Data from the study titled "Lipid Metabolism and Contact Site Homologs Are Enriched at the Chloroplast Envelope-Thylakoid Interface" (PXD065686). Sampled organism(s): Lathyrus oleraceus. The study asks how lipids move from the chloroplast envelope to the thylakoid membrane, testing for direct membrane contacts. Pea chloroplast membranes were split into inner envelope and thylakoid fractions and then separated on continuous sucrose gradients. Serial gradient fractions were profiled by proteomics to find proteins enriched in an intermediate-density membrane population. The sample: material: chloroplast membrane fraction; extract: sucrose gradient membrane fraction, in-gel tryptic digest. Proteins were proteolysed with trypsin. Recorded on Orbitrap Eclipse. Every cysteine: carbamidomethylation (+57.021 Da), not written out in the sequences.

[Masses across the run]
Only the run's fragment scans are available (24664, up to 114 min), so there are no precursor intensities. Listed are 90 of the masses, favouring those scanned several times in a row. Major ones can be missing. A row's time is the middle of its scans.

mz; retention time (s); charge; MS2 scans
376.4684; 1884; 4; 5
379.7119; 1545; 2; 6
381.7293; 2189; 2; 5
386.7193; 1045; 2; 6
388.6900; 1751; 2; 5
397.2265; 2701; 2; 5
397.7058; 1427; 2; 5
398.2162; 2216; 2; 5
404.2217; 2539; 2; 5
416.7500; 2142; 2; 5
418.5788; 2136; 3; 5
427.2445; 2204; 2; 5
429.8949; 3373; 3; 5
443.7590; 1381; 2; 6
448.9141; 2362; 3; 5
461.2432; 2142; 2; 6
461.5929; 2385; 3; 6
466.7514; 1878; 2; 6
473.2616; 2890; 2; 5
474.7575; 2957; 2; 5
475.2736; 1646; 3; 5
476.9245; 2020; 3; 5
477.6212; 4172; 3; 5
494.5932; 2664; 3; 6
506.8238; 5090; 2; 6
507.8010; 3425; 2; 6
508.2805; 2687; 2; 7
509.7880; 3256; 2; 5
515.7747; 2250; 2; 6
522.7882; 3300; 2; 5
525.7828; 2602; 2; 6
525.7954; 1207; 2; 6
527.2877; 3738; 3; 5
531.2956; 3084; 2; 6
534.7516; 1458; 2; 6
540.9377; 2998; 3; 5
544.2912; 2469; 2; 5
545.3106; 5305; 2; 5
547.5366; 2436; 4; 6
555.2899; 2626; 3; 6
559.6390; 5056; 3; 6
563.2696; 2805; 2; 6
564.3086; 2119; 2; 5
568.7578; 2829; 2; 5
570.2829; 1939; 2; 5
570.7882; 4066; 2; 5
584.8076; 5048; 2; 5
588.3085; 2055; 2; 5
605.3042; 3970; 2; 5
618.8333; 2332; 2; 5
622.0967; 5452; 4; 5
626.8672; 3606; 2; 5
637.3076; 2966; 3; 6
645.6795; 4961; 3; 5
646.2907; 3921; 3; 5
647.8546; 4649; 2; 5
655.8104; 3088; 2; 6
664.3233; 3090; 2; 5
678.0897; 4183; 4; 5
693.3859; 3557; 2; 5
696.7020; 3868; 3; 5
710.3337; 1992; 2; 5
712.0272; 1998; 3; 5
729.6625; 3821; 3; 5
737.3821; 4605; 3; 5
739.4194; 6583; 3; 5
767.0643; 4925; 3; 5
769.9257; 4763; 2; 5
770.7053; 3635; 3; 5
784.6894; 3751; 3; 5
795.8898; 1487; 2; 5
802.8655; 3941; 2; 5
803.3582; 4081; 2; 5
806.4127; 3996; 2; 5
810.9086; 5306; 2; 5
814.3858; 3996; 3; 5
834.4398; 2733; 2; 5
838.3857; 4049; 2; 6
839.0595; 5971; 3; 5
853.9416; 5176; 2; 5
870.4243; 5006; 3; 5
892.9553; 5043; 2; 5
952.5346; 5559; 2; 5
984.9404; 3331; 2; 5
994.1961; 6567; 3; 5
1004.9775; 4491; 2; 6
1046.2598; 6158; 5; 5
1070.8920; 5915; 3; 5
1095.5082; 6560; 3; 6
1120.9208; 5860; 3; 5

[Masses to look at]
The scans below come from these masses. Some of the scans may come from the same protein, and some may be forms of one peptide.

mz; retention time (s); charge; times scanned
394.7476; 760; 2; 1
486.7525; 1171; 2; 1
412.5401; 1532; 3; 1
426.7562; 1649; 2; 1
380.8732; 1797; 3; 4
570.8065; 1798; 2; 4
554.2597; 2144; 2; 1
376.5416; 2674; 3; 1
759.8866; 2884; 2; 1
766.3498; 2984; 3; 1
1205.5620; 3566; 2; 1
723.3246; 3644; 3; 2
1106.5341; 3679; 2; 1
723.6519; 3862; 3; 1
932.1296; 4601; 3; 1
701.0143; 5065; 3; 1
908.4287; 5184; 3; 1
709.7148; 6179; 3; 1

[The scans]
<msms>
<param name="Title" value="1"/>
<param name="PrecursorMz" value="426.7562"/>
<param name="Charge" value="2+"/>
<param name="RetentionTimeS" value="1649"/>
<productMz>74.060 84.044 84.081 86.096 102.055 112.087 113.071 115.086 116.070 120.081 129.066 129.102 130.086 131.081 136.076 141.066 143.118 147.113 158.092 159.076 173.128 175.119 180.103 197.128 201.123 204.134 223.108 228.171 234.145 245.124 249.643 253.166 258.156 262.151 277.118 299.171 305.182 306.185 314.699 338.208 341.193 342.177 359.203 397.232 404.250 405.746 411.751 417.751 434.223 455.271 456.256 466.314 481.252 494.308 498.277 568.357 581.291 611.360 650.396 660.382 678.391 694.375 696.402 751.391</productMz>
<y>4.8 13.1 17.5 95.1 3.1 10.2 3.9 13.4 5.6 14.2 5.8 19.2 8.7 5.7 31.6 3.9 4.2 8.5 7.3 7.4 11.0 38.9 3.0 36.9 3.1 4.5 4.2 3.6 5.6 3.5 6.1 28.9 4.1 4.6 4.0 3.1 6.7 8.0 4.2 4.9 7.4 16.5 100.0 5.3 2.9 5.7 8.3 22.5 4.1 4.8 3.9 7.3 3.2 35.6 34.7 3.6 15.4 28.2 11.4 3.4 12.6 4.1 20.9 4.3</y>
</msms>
Peaks accounted for:
a1 84.044
L/I immonium 86.096
R-17 immonium 112.087
y1-17 158.092
y1 175.119
a2 197.128
y2-17 245.124
y4-17^2+ 249.643
y4^2+ 258.156
y2 262.151
y5-17^2+ 306.185
y5^2+ 314.699
b3 338.208
y3-18 341.193
y3-17 342.177
y3 359.203
prec-18^2+ 417.751
a4 466.314
b4 494.308
y4-17 498.277
y5-17 611.360
a6 650.396
b6-18 660.382
b6 678.391
Leading candidate: [Gln->pyro-Glu]-QILRPSR, 99%
From: Uncharacterized protein (KIW84_045338, A0A9D4XKH6)

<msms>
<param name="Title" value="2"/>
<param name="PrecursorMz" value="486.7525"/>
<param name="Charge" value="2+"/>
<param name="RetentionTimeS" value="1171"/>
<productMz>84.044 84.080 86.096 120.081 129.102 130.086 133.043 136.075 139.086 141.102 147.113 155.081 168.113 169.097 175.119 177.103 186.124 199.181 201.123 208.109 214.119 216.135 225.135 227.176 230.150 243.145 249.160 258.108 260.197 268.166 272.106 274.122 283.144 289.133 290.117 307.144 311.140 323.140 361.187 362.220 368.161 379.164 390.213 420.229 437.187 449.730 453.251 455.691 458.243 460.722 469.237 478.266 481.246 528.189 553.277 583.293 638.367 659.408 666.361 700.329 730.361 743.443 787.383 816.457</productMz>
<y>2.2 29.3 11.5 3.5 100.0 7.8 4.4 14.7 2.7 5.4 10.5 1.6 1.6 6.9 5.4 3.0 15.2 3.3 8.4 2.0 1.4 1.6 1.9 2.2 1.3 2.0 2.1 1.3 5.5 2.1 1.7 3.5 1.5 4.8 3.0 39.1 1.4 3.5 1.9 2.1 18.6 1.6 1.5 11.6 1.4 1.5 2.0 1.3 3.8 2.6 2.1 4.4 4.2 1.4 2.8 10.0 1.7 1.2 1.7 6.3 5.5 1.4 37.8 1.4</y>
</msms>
Peaks accounted for:
K-17 immonium 84.080
L/I immonium 86.096
F immonium 120.081
y1-18 129.102
y1-17 130.086
C(cam) immonium 133.043
Y immonium 136.075
y1 147.113
b2-18 168.113
b2-17 169.097
b2 186.124
b3-18 225.135
b3 243.145
IC internal 274.122
FY-28 internal 283.144
y2-18 289.133
y2-17 290.117
y2 307.144
FY internal 311.140
a4 362.220
GFY internal 368.161
b4 390.213
y3 420.229
YIC internal 437.187
y7-17^2+ 449.730
y7^2+ 458.243
GFYI internal 481.246
b5 553.277
y4 583.293
a6 638.367
b6 666.361
y5 730.361
y6 787.383
Leading candidate: GKGFYICK, 99%
From: Uncharacterized protein (KIW84_041391, A0A9D5AL90)

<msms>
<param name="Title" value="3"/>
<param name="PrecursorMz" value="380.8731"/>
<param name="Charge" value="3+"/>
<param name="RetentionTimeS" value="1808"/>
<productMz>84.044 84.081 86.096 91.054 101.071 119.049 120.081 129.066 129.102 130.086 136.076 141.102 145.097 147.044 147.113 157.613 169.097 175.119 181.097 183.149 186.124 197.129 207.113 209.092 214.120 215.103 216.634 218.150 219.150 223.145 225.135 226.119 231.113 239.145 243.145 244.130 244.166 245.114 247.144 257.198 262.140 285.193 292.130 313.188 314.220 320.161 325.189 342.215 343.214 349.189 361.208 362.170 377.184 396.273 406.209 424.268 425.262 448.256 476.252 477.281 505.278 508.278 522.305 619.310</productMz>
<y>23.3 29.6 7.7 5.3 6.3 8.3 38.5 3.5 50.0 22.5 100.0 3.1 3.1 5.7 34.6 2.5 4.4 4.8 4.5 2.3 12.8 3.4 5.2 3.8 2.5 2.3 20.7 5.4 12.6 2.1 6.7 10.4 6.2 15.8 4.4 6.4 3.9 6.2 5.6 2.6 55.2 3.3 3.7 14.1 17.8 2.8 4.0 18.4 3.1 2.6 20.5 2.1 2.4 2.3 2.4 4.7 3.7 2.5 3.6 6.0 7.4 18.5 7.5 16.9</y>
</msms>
Peaks accounted for:
Q-17 immonium 84.044
K-17 immonium 84.081
Q immonium 101.071
F immonium 120.081
y1-18 129.102
y1-17 130.086
Y immonium 136.076
y1 147.113
b2-17 169.097
b2 186.124
VD internal 215.103
FV-28 internal 219.150
b3-18 225.135
b3-17 226.119
b3 243.145
y2-18 244.130
y2-17 245.114
FV internal 247.144
y2 262.140
KGV internal 285.193
YQ internal 292.130
a4 314.220
GVY internal 320.161
b4-17 325.189
b4 342.215
y3 361.208
FVD internal 362.170
KGVY internal 448.256
a5 477.281
b5 505.278
y4 508.278
y5-17 619.310
Leading candidate: GKGVYQFVDK, 99%
From: Photosystem II 10 kDa polypeptide, chloroplastic (KIW84_010153, A0A9D5BDU1)

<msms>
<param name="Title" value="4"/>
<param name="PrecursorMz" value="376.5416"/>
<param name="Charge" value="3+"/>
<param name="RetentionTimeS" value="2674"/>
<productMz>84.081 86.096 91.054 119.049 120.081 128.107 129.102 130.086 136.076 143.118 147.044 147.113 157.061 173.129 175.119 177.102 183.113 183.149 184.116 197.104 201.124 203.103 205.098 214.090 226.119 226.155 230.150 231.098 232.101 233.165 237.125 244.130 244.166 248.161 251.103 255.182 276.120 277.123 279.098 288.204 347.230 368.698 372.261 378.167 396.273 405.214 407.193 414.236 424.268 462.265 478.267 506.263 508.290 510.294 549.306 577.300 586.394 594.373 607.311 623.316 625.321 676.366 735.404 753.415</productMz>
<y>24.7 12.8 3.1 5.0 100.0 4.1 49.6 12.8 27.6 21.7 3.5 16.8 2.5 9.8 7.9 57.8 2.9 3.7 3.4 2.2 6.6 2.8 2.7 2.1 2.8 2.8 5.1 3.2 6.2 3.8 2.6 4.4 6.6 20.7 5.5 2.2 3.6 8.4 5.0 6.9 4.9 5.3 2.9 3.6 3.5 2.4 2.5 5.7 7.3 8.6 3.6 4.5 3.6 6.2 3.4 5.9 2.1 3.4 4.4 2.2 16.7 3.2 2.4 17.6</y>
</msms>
Peaks accounted for:
K-17 immonium 84.081
L/I immonium 86.096
F immonium 120.081
y1-18 129.102
y1-17 130.086
Y immonium 136.076
y1 147.113
VT-28 internal 173.129
a2 177.102
VT-18 internal 183.113
VT internal 201.124
b2 205.098
y2-18 230.150
KD internal 244.130
y2 248.161
DY-28 internal 251.103
DY internal 279.098
y3 347.230
y6-17^2+ 368.698
DYV internal 378.167
KDY internal 407.193
GLKD internal 414.236
y8^2+ 462.265
KDYV internal 506.263
y4 510.294
y5-18 607.311
y5 625.321
y6-18 735.404
y6 753.415
Leading candidate: GFGLKDYVTK, 99%
From: Uncharacterized protein (KIW84_045338, A0A9D4XKH6)

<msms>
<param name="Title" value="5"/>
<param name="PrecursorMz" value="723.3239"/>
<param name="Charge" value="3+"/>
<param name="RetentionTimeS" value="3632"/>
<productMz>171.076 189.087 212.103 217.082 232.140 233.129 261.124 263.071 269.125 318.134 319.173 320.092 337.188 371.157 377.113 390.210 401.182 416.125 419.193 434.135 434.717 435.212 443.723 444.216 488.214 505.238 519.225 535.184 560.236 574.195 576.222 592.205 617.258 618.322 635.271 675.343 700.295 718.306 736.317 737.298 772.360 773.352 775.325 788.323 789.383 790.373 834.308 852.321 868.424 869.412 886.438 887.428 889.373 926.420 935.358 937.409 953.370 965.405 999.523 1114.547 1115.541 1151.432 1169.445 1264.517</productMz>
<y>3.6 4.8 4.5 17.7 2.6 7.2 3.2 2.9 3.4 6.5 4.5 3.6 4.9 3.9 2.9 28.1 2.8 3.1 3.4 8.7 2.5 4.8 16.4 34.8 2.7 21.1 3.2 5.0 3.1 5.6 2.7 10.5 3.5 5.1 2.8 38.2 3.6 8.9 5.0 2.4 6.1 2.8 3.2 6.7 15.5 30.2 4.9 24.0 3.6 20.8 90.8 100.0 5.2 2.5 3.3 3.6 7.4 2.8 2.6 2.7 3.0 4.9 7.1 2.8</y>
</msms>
Peaks accounted for:
a2 189.087
PN internal 212.103
b2 217.082
y2 232.140
PY-28 internal 233.129
PY internal 261.124
M[Oxidation]D internal 263.071
PNG internal 269.125
b3 318.134
y3 319.173
GM[Oxidation]D internal 320.092
GGM[Oxidation]D internal 377.113
y4 390.210
TPYG internal 419.193
y9-18^2+ 434.717
y9-17^2+ 435.212
y9^2+ 443.723
y5-17 488.214
y5 505.238
b5-18 560.236
b6-18 617.258
y6 618.322
b6 635.271
y7 675.343
b7-18 718.306
b7 736.317
y8-17 772.360
b8-18 775.325
y8 789.383
y9-18 868.424
y9-17 869.412
y9 886.438
b10-18 889.373
y10 999.523
y11 1114.547
b12-18 1151.432
b12 1169.445
b13-18 1264.517
Leading candidate: TDTPYGTGGGM[Oxidation]DLPNGLDASGR, 99%
From: Photosystem II 10 kDa polypeptide, chloroplastic (KIW84_010153, A0A9D5BDU1)

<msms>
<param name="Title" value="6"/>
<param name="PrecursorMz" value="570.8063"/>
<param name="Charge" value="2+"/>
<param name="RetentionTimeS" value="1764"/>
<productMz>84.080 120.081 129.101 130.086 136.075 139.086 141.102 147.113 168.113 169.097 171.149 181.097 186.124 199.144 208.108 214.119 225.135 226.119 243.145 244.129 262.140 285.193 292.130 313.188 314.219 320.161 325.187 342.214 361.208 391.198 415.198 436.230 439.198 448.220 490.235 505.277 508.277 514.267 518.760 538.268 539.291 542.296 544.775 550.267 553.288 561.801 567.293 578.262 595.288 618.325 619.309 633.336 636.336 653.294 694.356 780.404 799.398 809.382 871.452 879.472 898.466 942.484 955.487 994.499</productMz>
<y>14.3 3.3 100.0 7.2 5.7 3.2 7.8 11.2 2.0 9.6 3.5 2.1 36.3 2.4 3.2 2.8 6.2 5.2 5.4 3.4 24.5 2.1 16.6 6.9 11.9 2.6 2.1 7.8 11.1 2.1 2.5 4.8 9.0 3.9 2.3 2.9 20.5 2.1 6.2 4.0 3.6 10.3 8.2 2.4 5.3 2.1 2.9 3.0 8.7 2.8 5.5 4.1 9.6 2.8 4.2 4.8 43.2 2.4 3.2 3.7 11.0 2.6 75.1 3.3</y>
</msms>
The same neutral mass as scan 3, at another charge. Recurring here: that scan's b2, b3, b4, b5, y1, y2, y3 and y4.
Peaks accounted for:
K-17 immonium 84.080
F immonium 120.081
y1-18 129.101
y1-17 130.086
Y immonium 136.075
y1 147.113
b2-18 168.113
b2-17 169.097
b2 186.124
b3-18 225.135
b3-17 226.119
b3 243.145
y2-18 244.129
y2 262.140
KGV internal 285.193
YQ internal 292.130
a4 314.219
GVY internal 320.161
b4-17 325.187
b4 342.214
y3 361.208
y6-18^2+ 391.198
YQF internal 439.198
GVYQ internal 448.220
b5 505.277
y4 508.277
VYQF internal 538.268
y9^2+ 542.296
prec-18^2+ 561.801
y5-18 618.325
y5-17 619.309
b6 633.336
y5 636.336
b7 780.404
y6 799.398
b8 879.472
y7 898.466
y8 955.487
b9 994.499
Leading candidate: GKGVYQFVDK, 99%
From: Photosystem II 10 kDa polypeptide, chloroplastic (KIW84_010153, A0A9D5BDU1)

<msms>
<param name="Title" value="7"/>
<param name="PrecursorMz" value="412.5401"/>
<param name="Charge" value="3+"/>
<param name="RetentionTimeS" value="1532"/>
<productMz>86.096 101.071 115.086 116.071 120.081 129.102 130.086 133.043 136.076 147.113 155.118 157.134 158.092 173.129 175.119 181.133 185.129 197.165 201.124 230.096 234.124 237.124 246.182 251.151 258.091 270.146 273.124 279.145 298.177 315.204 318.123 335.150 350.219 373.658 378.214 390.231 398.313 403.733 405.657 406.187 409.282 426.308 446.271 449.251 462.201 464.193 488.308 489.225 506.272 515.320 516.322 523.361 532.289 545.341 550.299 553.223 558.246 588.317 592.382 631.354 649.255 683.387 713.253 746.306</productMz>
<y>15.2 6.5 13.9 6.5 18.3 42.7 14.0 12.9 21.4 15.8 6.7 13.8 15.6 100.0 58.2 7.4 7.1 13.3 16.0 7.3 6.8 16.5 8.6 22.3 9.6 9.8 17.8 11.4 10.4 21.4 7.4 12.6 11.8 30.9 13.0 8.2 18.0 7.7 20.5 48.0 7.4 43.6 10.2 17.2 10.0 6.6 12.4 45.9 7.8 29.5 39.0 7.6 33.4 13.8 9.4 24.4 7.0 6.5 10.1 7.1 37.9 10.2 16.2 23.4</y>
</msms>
Peaks accounted for:
L/I immonium 86.096
C(cam) immonium 133.043
y1-17 158.092
y1 175.119
y2-17 318.123
y2 335.150
y6-64^2+ 373.658
a4 398.313
y6^2+ 405.657
y3 406.187
b4-17 409.282
b4 426.308
y7^2+ 462.201
y4-64 489.225
b5 523.361
y4 553.223
y5-64 649.255
b6 683.387
y5 713.253
y6-64 746.306
Leading candidate: KIALPCM[Oxidation]ACR, 99%
From: Uncharacterized protein (KIW84_041391, A0A9D5AL90)

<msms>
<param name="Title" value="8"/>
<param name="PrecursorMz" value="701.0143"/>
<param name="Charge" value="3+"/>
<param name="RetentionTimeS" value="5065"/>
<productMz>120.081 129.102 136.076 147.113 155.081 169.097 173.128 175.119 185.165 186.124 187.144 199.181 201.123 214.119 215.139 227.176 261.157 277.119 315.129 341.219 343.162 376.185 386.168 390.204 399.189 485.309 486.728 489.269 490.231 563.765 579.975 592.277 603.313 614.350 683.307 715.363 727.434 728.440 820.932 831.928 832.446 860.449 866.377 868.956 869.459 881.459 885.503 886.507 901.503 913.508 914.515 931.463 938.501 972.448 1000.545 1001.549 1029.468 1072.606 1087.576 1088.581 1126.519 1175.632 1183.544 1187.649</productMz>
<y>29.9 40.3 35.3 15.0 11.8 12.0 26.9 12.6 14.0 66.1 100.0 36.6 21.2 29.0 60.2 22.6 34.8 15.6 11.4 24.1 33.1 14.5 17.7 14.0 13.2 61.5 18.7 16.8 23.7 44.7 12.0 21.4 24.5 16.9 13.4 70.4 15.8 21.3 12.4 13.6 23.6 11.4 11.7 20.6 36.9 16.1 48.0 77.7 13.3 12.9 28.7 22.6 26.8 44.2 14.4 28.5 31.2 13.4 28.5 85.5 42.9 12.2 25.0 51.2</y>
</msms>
Peaks accounted for:
F immonium 120.081
y1-18 129.102
y1 147.113
a2 186.124
b2 214.119
y2 261.157
b3 343.162
y3 376.185
EFL internal 390.204
y8^2+ 486.728
y4 489.269
b4 490.231
y10^2+ 563.765
y11^2+ 592.277
b5 603.313
y6 715.363
y8 972.448
y9 1029.468
y10 1126.519
y11 1183.544
Leading candidate: NVEFLITTGPGPCPELDNK, 99%
From: Cytochrome P450 monooxygenase 28 (KIW84_010534, A0A9D4YPN0)

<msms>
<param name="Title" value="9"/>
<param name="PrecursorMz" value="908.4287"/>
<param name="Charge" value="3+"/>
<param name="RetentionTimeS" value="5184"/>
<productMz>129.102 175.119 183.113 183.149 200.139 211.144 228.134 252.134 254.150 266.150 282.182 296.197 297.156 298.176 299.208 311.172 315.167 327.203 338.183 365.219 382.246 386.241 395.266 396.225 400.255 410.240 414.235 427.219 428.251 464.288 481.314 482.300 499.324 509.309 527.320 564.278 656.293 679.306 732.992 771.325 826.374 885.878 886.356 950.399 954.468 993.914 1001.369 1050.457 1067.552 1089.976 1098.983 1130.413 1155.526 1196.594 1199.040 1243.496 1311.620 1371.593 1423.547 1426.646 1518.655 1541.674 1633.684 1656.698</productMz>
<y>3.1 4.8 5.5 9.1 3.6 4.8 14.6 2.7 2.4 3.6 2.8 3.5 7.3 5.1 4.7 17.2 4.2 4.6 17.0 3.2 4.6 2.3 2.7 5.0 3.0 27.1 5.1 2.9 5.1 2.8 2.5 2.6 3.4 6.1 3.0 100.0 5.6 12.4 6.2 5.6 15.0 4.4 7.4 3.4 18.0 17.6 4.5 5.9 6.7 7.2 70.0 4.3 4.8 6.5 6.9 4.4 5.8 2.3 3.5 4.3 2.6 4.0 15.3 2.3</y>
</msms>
Peaks accounted for:
y1 175.119
LP-28 internal 183.149
a3 200.139
LP internal 211.144
b3 228.134
SLP internal 298.176
a4 299.208
b4 327.203
y2 338.183
a5 386.241
b5-18 396.225
b5 414.235
PLSE internal 427.219
a6 499.324
b6-18 509.309
b6 527.320
y4 564.278
PLSEND internal 656.293
y5 679.306
y6 826.374
y14^2+ 885.878
y15^2+ 950.399
y7 954.468
y16^2+ 993.914
y17^2+ 1050.457
y18-18^2+ 1089.976
y18^2+ 1098.983
y19^2+ 1155.526
y9 1196.594
y20^2+ 1199.040
y10 1311.620
y11 1426.646
y12 1541.674
Leading candidate: AGVVSLPLSENDDDDEIKFDPEYR, 99%
From: Cytochrome P450 monooxygenase 28 (KIW84_010534, A0A9D4YPN0)

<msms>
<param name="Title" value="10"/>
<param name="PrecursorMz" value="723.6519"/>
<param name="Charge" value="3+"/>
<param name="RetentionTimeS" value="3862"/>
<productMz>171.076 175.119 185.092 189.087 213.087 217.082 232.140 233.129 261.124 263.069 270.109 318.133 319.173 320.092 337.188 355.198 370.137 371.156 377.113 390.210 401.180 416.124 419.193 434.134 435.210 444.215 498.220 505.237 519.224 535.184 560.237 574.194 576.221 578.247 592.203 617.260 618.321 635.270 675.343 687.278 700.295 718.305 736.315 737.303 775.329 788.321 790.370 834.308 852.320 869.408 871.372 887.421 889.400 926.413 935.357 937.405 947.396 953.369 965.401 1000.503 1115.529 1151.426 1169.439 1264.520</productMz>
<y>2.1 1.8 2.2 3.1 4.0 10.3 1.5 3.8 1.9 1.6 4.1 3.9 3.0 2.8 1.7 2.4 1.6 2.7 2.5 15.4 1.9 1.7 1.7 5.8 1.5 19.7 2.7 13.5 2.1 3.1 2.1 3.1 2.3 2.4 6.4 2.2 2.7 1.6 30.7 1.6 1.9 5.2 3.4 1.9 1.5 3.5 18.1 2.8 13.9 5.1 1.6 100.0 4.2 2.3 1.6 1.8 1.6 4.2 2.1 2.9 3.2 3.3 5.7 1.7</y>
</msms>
Relative to scan 5, this peptide measures about 0.98 Da heavier. Recurring here: scan 5's b7, b12, y2, y3, y4, y5, y6 and y7. Moved by the same mass, divided by the ion's charge: scan 5's y8 to 790.370, y9 to 887.421, y9^2+ to 444.215, y10 to 1000.503, y11 to 1115.529.
Peaks accounted for:
y1 175.119
PN[Deamidated]-28 internal 185.092
a2 189.087
PN[Deamidated] internal 213.087
b2 217.082
y2 232.140
PY-28 internal 233.129
PY internal 261.124
M[Oxidation]D internal 263.069
PN[Deamidated]G internal 270.109
b3 318.133
y3 319.173
GM[Oxidation]D internal 320.092
GGM[Oxidation]D internal 377.113
y4 390.210
TPYG internal 419.193
y9-18^2+ 435.210
y9^2+ 444.215
PN[Deamidated]GLD internal 498.220
y5 505.237
b5-18 560.237
b5 578.247
b6-18 617.260
y6 618.321
b6 635.270
y7 675.343
b7-18 718.305
b7 736.315
b8-18 775.329
y8 790.370
y9-18 869.408
y9 887.421
y19^2+ 926.413
y10 1000.503
y11 1115.529
b12-18 1151.426
b12 1169.439
b13-18 1264.520
Leading candidate: TDTPYGTGGGM[Oxidation]DLPN[Deamidated]GLDASGR, 99%
From: Photosystem II 10 kDa polypeptide, chloroplastic (KIW84_010153, A0A9D5BDU1)

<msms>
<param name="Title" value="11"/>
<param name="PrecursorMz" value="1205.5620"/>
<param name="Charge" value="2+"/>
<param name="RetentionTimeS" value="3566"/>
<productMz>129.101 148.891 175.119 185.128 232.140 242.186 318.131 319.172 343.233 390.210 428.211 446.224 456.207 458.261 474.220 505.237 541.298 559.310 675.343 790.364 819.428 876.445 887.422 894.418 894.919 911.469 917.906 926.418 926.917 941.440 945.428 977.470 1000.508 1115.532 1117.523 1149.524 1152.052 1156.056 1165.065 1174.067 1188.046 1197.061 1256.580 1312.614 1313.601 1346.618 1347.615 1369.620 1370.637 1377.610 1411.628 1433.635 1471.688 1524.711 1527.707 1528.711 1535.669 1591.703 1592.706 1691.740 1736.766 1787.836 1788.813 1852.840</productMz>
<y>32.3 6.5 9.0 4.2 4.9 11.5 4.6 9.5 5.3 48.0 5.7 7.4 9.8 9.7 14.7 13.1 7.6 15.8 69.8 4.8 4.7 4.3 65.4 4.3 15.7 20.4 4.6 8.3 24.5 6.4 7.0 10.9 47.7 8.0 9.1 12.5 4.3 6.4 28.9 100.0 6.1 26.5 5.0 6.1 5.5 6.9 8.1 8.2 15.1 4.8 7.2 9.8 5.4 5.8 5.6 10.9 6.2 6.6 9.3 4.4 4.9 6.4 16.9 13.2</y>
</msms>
Against scan 10, the neutral mass is about 241.18 Da heavier. Recurring here: scan 10's y4, y5, y7, y8, y9, y10, y11 and y19^2+. Moved by the same mass: that scan's b2 to 458.261 (b4 here), b3 to 559.310 (b5 here), b5 to 819.428 (b7 here), b6 to 876.445 (b8 here).
Peaks accounted for:
y1 175.119
y2 232.140
b2 242.186
TDT internal 318.131
y3 319.172
b3 343.233
y4 390.210
KTDT internal 446.224
b4 458.261
y5 505.237
b5-18 541.298
b5 559.310
y7 675.343
y8 790.364
b7 819.428
b8 876.445
y9 887.422
y19-64^2+ 894.418
y19-17^2+ 917.906
y19^2+ 926.418
y10 1000.508
y11 1115.532
prec-17^2+ 1197.061
y14-64 1312.614
b14-64 1346.618
b14-64 isotope 1347.615
y15 1433.635
y17-64 1527.707
y17 1591.703
y17 isotope 1592.706
y18-18 1736.766
Leading candidate: IKTDTPYGTGGGM[Oxidation]DLPN[Deamidated]GLDASGR, 99%
From: Photosystem II 10 kDa polypeptide, chloroplastic (KIW84_010153, A0A9D5BDU1)

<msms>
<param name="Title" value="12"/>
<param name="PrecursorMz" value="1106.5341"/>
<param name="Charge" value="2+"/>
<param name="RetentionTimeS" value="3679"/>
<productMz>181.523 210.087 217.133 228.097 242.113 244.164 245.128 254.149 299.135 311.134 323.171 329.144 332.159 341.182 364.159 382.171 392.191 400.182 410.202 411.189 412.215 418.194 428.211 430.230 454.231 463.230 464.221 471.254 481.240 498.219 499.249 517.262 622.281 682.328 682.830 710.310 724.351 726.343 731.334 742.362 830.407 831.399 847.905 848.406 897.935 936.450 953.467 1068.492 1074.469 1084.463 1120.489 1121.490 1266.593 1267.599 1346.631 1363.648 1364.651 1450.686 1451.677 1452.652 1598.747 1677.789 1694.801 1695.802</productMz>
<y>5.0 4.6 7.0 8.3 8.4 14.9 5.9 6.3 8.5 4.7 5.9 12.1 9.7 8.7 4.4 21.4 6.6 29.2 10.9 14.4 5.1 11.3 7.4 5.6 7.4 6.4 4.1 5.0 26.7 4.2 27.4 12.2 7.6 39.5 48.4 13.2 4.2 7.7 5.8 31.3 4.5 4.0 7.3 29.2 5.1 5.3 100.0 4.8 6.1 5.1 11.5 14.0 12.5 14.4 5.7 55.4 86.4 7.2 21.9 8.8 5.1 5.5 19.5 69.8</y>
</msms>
Peaks accounted for: nothing assigned
Leading candidate: none found
Part of the spectrum fits: ASSATVPFSPPTDPNPQSGEPK, 2+, precursor 1106.03. Ions: y2 244.164, b5 418.194, y4 430.230, b6 517.262, y9 953.467, y10 1068.492, y12 1266.593, y13 1363.648, y14 1450.686, b17 1694.801

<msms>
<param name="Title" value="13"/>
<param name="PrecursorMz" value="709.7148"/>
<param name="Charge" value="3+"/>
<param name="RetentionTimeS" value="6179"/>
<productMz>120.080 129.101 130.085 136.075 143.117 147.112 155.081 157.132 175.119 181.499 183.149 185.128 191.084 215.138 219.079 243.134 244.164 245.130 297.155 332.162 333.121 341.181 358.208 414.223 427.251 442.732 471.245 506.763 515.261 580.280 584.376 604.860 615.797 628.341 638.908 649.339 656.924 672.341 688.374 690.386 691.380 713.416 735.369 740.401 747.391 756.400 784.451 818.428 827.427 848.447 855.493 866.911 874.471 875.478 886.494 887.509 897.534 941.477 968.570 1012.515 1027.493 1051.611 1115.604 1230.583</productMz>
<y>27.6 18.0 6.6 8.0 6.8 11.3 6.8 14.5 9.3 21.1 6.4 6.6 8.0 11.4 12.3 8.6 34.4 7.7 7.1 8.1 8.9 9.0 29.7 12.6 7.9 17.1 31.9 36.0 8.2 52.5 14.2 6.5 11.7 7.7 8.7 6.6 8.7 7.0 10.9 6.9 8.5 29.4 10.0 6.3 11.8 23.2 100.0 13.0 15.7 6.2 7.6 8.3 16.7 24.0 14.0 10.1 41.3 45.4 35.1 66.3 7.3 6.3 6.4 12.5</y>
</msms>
Peaks accounted for:
F immonium 120.080
y1-18 129.101
y1-17 130.085
y1 147.112
AL-28 internal 157.132
AL internal 185.128
AM[Oxidation]-28 internal 191.084
EL-28 internal 215.138
AM[Oxidation] internal 219.079
EL internal 243.134
y2 244.164
b2 245.130
M[Oxidation]AI internal 332.162
GGAM[Oxidation] internal 333.121
y3-17 341.181
y3 358.208
IAEL internal 427.251
b5 515.261
y5 584.376
b6 628.341
prec-64^3+ 688.374
y6 713.416
b8 756.400
y7 784.451
b9 827.427
y8 897.534
b11 941.477
y9 968.570
b12 1012.515
y10-64 1051.611
y10 1115.604
b14 1230.583
Leading candidate: PFAQALGAAGGAM[Oxidation]AIAELINPK, 40% / FPAQALGAAGGAM[Oxidation]AIAELINPK, 35%

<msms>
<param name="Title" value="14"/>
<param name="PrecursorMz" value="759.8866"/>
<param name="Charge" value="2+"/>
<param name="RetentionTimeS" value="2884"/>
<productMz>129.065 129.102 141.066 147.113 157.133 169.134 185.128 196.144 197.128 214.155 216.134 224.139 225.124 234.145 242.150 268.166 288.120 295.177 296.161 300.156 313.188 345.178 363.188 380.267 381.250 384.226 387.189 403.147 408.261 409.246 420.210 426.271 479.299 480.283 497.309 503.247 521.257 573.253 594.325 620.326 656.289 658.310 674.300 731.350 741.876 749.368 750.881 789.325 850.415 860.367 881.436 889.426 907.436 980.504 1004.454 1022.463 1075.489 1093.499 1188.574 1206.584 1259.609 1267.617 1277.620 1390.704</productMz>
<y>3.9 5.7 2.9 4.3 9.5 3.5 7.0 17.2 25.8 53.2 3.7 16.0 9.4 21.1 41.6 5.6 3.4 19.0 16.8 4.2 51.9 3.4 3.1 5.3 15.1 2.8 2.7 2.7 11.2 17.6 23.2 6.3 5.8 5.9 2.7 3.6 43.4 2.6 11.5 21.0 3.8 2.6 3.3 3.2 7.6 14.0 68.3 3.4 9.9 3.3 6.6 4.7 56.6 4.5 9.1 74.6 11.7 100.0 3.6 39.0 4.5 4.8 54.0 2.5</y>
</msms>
Peaks accounted for:
y1-18 129.102
y1 147.113
LA-28 internal 157.133
LA internal 185.128
a2 214.155
y2-18 216.134
b2-18 224.139
b2-17 225.124
y2 234.145
b2 242.150
GTE internal 288.120
b3-18 295.177
b3-17 296.161
LAD internal 300.156
b3 313.188
y3-18 345.178
y3 363.188
GTEV internal 387.189
DGTE internal 403.147
b4-18 408.261
b4-17 409.246
y4 420.210
b4 426.271
b5-18 479.299
b5-17 480.283
b5 497.309
y5-18 503.247
y5 521.257
b6-18 594.325
y6 620.326
y7-18 731.350
y7 749.368
prec-18^2+ 750.881
y8 850.415
b9-18 881.436
y9-18 889.426
y9 907.436
b10-18 980.504
y10-18 1004.454
y10 1022.463
y11-18 1075.489
y11 1093.499
y12-18 1188.574
y12 1206.584
y13-18 1259.609
b13-18 1267.617
y13 1277.620
y14 1390.704
Leading candidate: QLALADGTEVTGESK, 99%
From: Acyl carrier protein (KIW84_041051, A0A9D5ARM1)

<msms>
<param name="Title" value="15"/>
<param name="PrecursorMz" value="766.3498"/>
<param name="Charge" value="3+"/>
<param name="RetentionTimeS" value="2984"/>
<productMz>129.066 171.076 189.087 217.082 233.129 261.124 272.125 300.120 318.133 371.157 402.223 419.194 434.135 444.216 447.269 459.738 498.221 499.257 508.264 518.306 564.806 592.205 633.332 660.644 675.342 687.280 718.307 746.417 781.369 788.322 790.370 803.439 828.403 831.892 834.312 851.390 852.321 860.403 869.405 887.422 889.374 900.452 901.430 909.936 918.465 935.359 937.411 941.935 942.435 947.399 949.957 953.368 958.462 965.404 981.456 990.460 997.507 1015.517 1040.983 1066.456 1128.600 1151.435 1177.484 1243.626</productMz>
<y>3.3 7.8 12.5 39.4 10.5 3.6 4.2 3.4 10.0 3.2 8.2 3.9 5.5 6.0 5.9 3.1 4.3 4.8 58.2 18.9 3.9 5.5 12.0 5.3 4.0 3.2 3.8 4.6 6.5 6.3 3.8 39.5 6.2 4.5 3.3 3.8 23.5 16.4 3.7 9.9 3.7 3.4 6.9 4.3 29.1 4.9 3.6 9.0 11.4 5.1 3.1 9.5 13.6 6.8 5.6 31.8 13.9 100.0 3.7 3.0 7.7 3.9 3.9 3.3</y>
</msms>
Relative to scan 10, the neutral mass is about 128.09 Da heavier. Recurring here: that scan's b2 and b3. Shifted by that mass: that scan's y3 to 447.269 (y4 here), y4 to 518.306 (y5 here), y5 to 633.332 (y6 here), y6 to 746.417 (y7 here), y7 to 803.439 (y8 here).
Peaks accounted for:
a2 189.087
b2 217.082
PY-28 internal 233.129
PY internal 261.124
b3-18 300.120
b3 318.133
y8^2+ 402.223
TPYG internal 419.194
y4 447.269
y9^2+ 459.738
PN[Deamidated]GLD internal 498.221
y10-18^2+ 499.257
y10^2+ 508.264
y5 518.306
y11^2+ 564.806
y6 633.332
y20^3+ 660.644
b7-18 718.307
y7 746.417
y16^2+ 781.369
y8 803.439
y18-64^2+ 828.403
y17^2+ 831.892
y18-18^2+ 851.390
y18^2+ 860.403
b10-18 889.374
y9-18 900.452
y9-17 901.430
y19-64^2+ 909.936
y9 918.465
y19^2+ 941.935
y19^2+ isotope 942.435
y20-64^2+ 958.462
y20-18^2+ 981.456
y20^2+ 990.460
y10-18 997.507
y10 1015.517
y21^2+ 1040.983
y11 1128.600
b12-18 1151.435
y12 1243.626
Leading candidate: TDTPYGTGGGM[Oxidation]DLPN[Deamidated]GLDASGRK, 99%
From: Photosystem II 10 kDa polypeptide, chloroplastic (KIW84_010153, A0A9D5BDU1)

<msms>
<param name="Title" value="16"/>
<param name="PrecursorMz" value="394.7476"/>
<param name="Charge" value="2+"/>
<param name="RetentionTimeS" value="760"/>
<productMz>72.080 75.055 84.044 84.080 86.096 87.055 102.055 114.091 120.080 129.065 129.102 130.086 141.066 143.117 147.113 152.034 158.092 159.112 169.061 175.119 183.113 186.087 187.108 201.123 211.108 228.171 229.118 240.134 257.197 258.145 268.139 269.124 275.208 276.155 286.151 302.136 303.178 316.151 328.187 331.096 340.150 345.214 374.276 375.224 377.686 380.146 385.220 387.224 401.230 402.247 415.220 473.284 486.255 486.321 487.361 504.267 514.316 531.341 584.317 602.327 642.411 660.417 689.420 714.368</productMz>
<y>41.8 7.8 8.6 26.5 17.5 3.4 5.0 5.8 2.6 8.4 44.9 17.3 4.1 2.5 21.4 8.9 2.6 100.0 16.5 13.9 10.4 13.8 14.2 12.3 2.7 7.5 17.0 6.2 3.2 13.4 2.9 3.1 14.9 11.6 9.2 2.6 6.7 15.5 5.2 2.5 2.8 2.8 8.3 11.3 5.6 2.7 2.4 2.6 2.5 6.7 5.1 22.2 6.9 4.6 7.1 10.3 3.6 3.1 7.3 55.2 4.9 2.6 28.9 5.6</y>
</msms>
Peaks accounted for:
V immonium 72.080
K-17 immonium 84.080
L/I immonium 86.096
y1-18 129.102
y1-17 130.086
y1 147.113
a2 159.112
b2 187.108
y2-18 257.197
y2 275.208
b3 302.136
SDI internal 316.151
DIV internal 328.187
y6^2+ 345.214
y3 374.276
a4 387.224
b4 415.220
y4 487.361
y6 689.420
Leading candidate: VSDIVKK, 98%
From: Acyl carrier protein (KIW84_041051, A0A9D5ARM1)

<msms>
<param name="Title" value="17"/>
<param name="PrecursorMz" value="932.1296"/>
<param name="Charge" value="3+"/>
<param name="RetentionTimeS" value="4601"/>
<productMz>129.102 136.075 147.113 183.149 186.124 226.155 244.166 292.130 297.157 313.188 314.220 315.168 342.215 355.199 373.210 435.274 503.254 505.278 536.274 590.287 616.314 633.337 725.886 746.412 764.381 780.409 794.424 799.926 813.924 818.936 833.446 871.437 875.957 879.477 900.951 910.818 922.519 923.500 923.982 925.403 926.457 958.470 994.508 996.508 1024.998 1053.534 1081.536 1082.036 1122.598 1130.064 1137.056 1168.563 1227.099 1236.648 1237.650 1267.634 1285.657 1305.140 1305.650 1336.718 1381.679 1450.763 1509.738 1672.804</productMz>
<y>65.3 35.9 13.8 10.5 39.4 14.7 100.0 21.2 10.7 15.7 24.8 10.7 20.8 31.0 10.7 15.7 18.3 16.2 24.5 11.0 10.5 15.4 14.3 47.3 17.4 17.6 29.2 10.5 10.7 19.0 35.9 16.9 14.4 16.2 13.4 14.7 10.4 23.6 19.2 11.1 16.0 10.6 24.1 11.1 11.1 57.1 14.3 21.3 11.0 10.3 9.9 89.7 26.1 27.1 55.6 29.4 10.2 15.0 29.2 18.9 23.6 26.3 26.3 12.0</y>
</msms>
Relative to scan 6, this peptide measures about 1653.77 Da heavier. Shared peaks include scan 6's b2, b4, b5, b6, b7, b8, b9 and y1.
Peaks accounted for:
y1-18 129.102
Y immonium 136.075
y1 147.113
b2 186.124
y2-18 226.155
y2 244.166
YQ internal 292.130
a4 314.220
b4 342.215
y3-18 355.199
y3 373.210
PIYE internal 503.254
b5 505.278
y4 536.274
b6-17 616.314
b6 633.337
y6 746.412
b14^2+ 764.381
b7 780.409
b15^2+ 813.924
y7 833.446
b16^2+ 871.437
b8 879.477
y16^2+ 900.951
prec-17^3+ 926.457
y17^2+ 958.470
b9 994.508
y8 996.508
b19^2+ 1024.998
y9 1053.534
y19^2+ 1081.536
y19^2+ isotope 1082.036
b10 1122.598
b21^2+ 1130.064
y20-17^2+ 1137.056
y10 1168.563
y21^2+ 1227.099
y11 1267.634
b11 1285.657
y23^2+ 1305.140
y23^2+ isotope 1305.650
y12 1381.679
y14 1509.738
y15 1672.804
Leading candidate: GKGVYQFVDKYGANVDGYSPIYEPK, 99%
From: Photosystem II 10 kDa polypeptide, chloroplastic (KIW84_010153, A0A9D5BDU1)

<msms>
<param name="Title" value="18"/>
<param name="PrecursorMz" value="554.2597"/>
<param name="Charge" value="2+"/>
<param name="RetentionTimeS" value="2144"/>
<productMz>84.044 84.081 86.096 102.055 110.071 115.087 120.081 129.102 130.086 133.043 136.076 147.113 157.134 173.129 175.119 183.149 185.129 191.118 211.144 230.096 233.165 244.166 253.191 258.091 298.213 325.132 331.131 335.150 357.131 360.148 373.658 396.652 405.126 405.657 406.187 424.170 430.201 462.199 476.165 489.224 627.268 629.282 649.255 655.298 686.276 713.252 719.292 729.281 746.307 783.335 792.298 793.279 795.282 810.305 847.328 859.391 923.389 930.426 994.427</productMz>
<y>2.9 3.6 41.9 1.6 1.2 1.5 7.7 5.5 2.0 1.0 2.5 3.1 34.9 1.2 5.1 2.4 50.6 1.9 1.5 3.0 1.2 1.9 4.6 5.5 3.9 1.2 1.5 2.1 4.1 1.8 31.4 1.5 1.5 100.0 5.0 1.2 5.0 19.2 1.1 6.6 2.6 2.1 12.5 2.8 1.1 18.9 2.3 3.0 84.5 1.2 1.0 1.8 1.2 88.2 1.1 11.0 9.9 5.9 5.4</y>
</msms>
Relative to scan 7, the neutral mass is about 128.09 Da lighter. The peaks in common include scan 7's y1, y2, y3, y5, y6^2+ and y7^2+. Moved by the same mass: scan 7's b4 to 298.213 (b3 here).
Peaks accounted for:
L/I immonium 86.096
C(cam) immonium 133.043
a2 157.134
y1 175.119
LP-28 internal 183.149
b2 185.129
LP internal 211.144
PC-28 internal 230.096
PC internal 258.091
b3 298.213
y5-64^2+ 325.132
y2 335.150
y5^2+ 357.131
y6-64^2+ 373.658
PCM[Oxidation] internal 405.126
y6^2+ 405.657
y3 406.187
y7-64^2+ 430.201
y7^2+ 462.199
PCM[Oxidation]A internal 476.165
y4-64 489.224
y5-64 649.255
y5 713.252
y6-64 746.307
y6-17 793.279
y6 810.305
y7-64 859.391
y7 923.389
y8-64 930.426
y8 994.427
Leading candidate: IALPCM[Oxidation]ACR, 99%
From: Uncharacterized protein (KIW84_041391, A0A9D5AL90)

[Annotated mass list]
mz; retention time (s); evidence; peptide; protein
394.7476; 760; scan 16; VSDIVKK; Acyl carrier protein (A0A9D5ARM1)
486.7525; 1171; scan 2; GKGFYICK; Uncharacterized protein (A0A9D5AL90)
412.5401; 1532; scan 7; KIALPCM[Oxidation]ACR; Uncharacterized protein (A0A9D5AL90)
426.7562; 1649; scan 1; [Gln->pyro-Glu]-QILRPSR; Uncharacterized protein (A0A9D4XKH6)
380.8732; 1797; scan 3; GKGVYQFVDK; Photosystem II 10 kDa polypeptide, chloroplastic (A0A9D5BDU1)
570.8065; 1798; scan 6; GKGVYQFVDK; Photosystem II 10 kDa polypeptide, chloroplastic (A0A9D5BDU1)
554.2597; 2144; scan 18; IALPCM[Oxidation]ACR; Uncharacterized protein (A0A9D5AL90)
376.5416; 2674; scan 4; GFGLKDYVTK; Uncharacterized protein (A0A9D4XKH6)
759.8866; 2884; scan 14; QLALADGTEVTGESK; Acyl carrier protein (A0A9D5ARM1)
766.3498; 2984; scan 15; TDTPYGTGGGM[Oxidation]DLPN[Deamidated]GLDASGRK; Photosystem II 10 kDa polypeptide, chloroplastic (A0A9D5BDU1)
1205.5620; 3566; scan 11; IKTDTPYGTGGGM[Oxidation]DLPN[Deamidated]GLDASGR; Photosystem II 10 kDa polypeptide, chloroplastic (A0A9D5BDU1)
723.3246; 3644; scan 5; TDTPYGTGGGM[Oxidation]DLPNGLDASGR; Photosystem II 10 kDa polypeptide, chloroplastic (A0A9D5BDU1)
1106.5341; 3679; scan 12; unlabelled; -
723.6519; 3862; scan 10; TDTPYGTGGGM[Oxidation]DLPN[Deamidated]GLDASGR; Photosystem II 10 kDa polypeptide, chloroplastic (A0A9D5BDU1)
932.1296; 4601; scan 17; GKGVYQFVDKYGANVDGYSPIYEPK; Photosystem II 10 kDa polypeptide, chloroplastic (A0A9D5BDU1)
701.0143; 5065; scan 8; NVEFLITTGPGPCPELDNK; Cytochrome P450 monooxygenase 28 (A0A9D4YPN0)
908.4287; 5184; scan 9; AGVVSLPLSENDDDDEIKFDPEYR; Cytochrome P450 monooxygenase 28 (A0A9D4YPN0)
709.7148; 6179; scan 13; PFAQALGAAGGAM[Oxidation]AIAELINPK (only a guess); -

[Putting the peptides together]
- Scans 1 and 4: 2 peptides of Uncharacterized protein (KIW84_045338, A0A9D4XKH6). These scans cover residues 223-239 of its 248 residues.
- Scans 2, 7 and 18: 3 peptides of Uncharacterized protein (KIW84_041391, A0A9D5AL90). These scans cover residues 46-63 of its 107 residues.
- Scans 3, 5, 6, 10, 11, 15 and 17: 5 peptides of Photosystem II 10 kDa polypeptide, chloroplastic (KIW84_010153, A0A9D5BDU1). These scans cover residues 43-67 and 70-94 of its 210 residues.
- Scans 8 and 9: 2 peptides of Cytochrome P450 monooxygenase 28 (KIW84_010534, A0A9D4YPN0). These scans cover residues 181-223 of its 301 residues.
- Scans 14 and 16: 2 peptides of Acyl carrier protein (KIW84_041051, A0A9D5ARM1). These scans cover residues 102-123 of its 176 residues.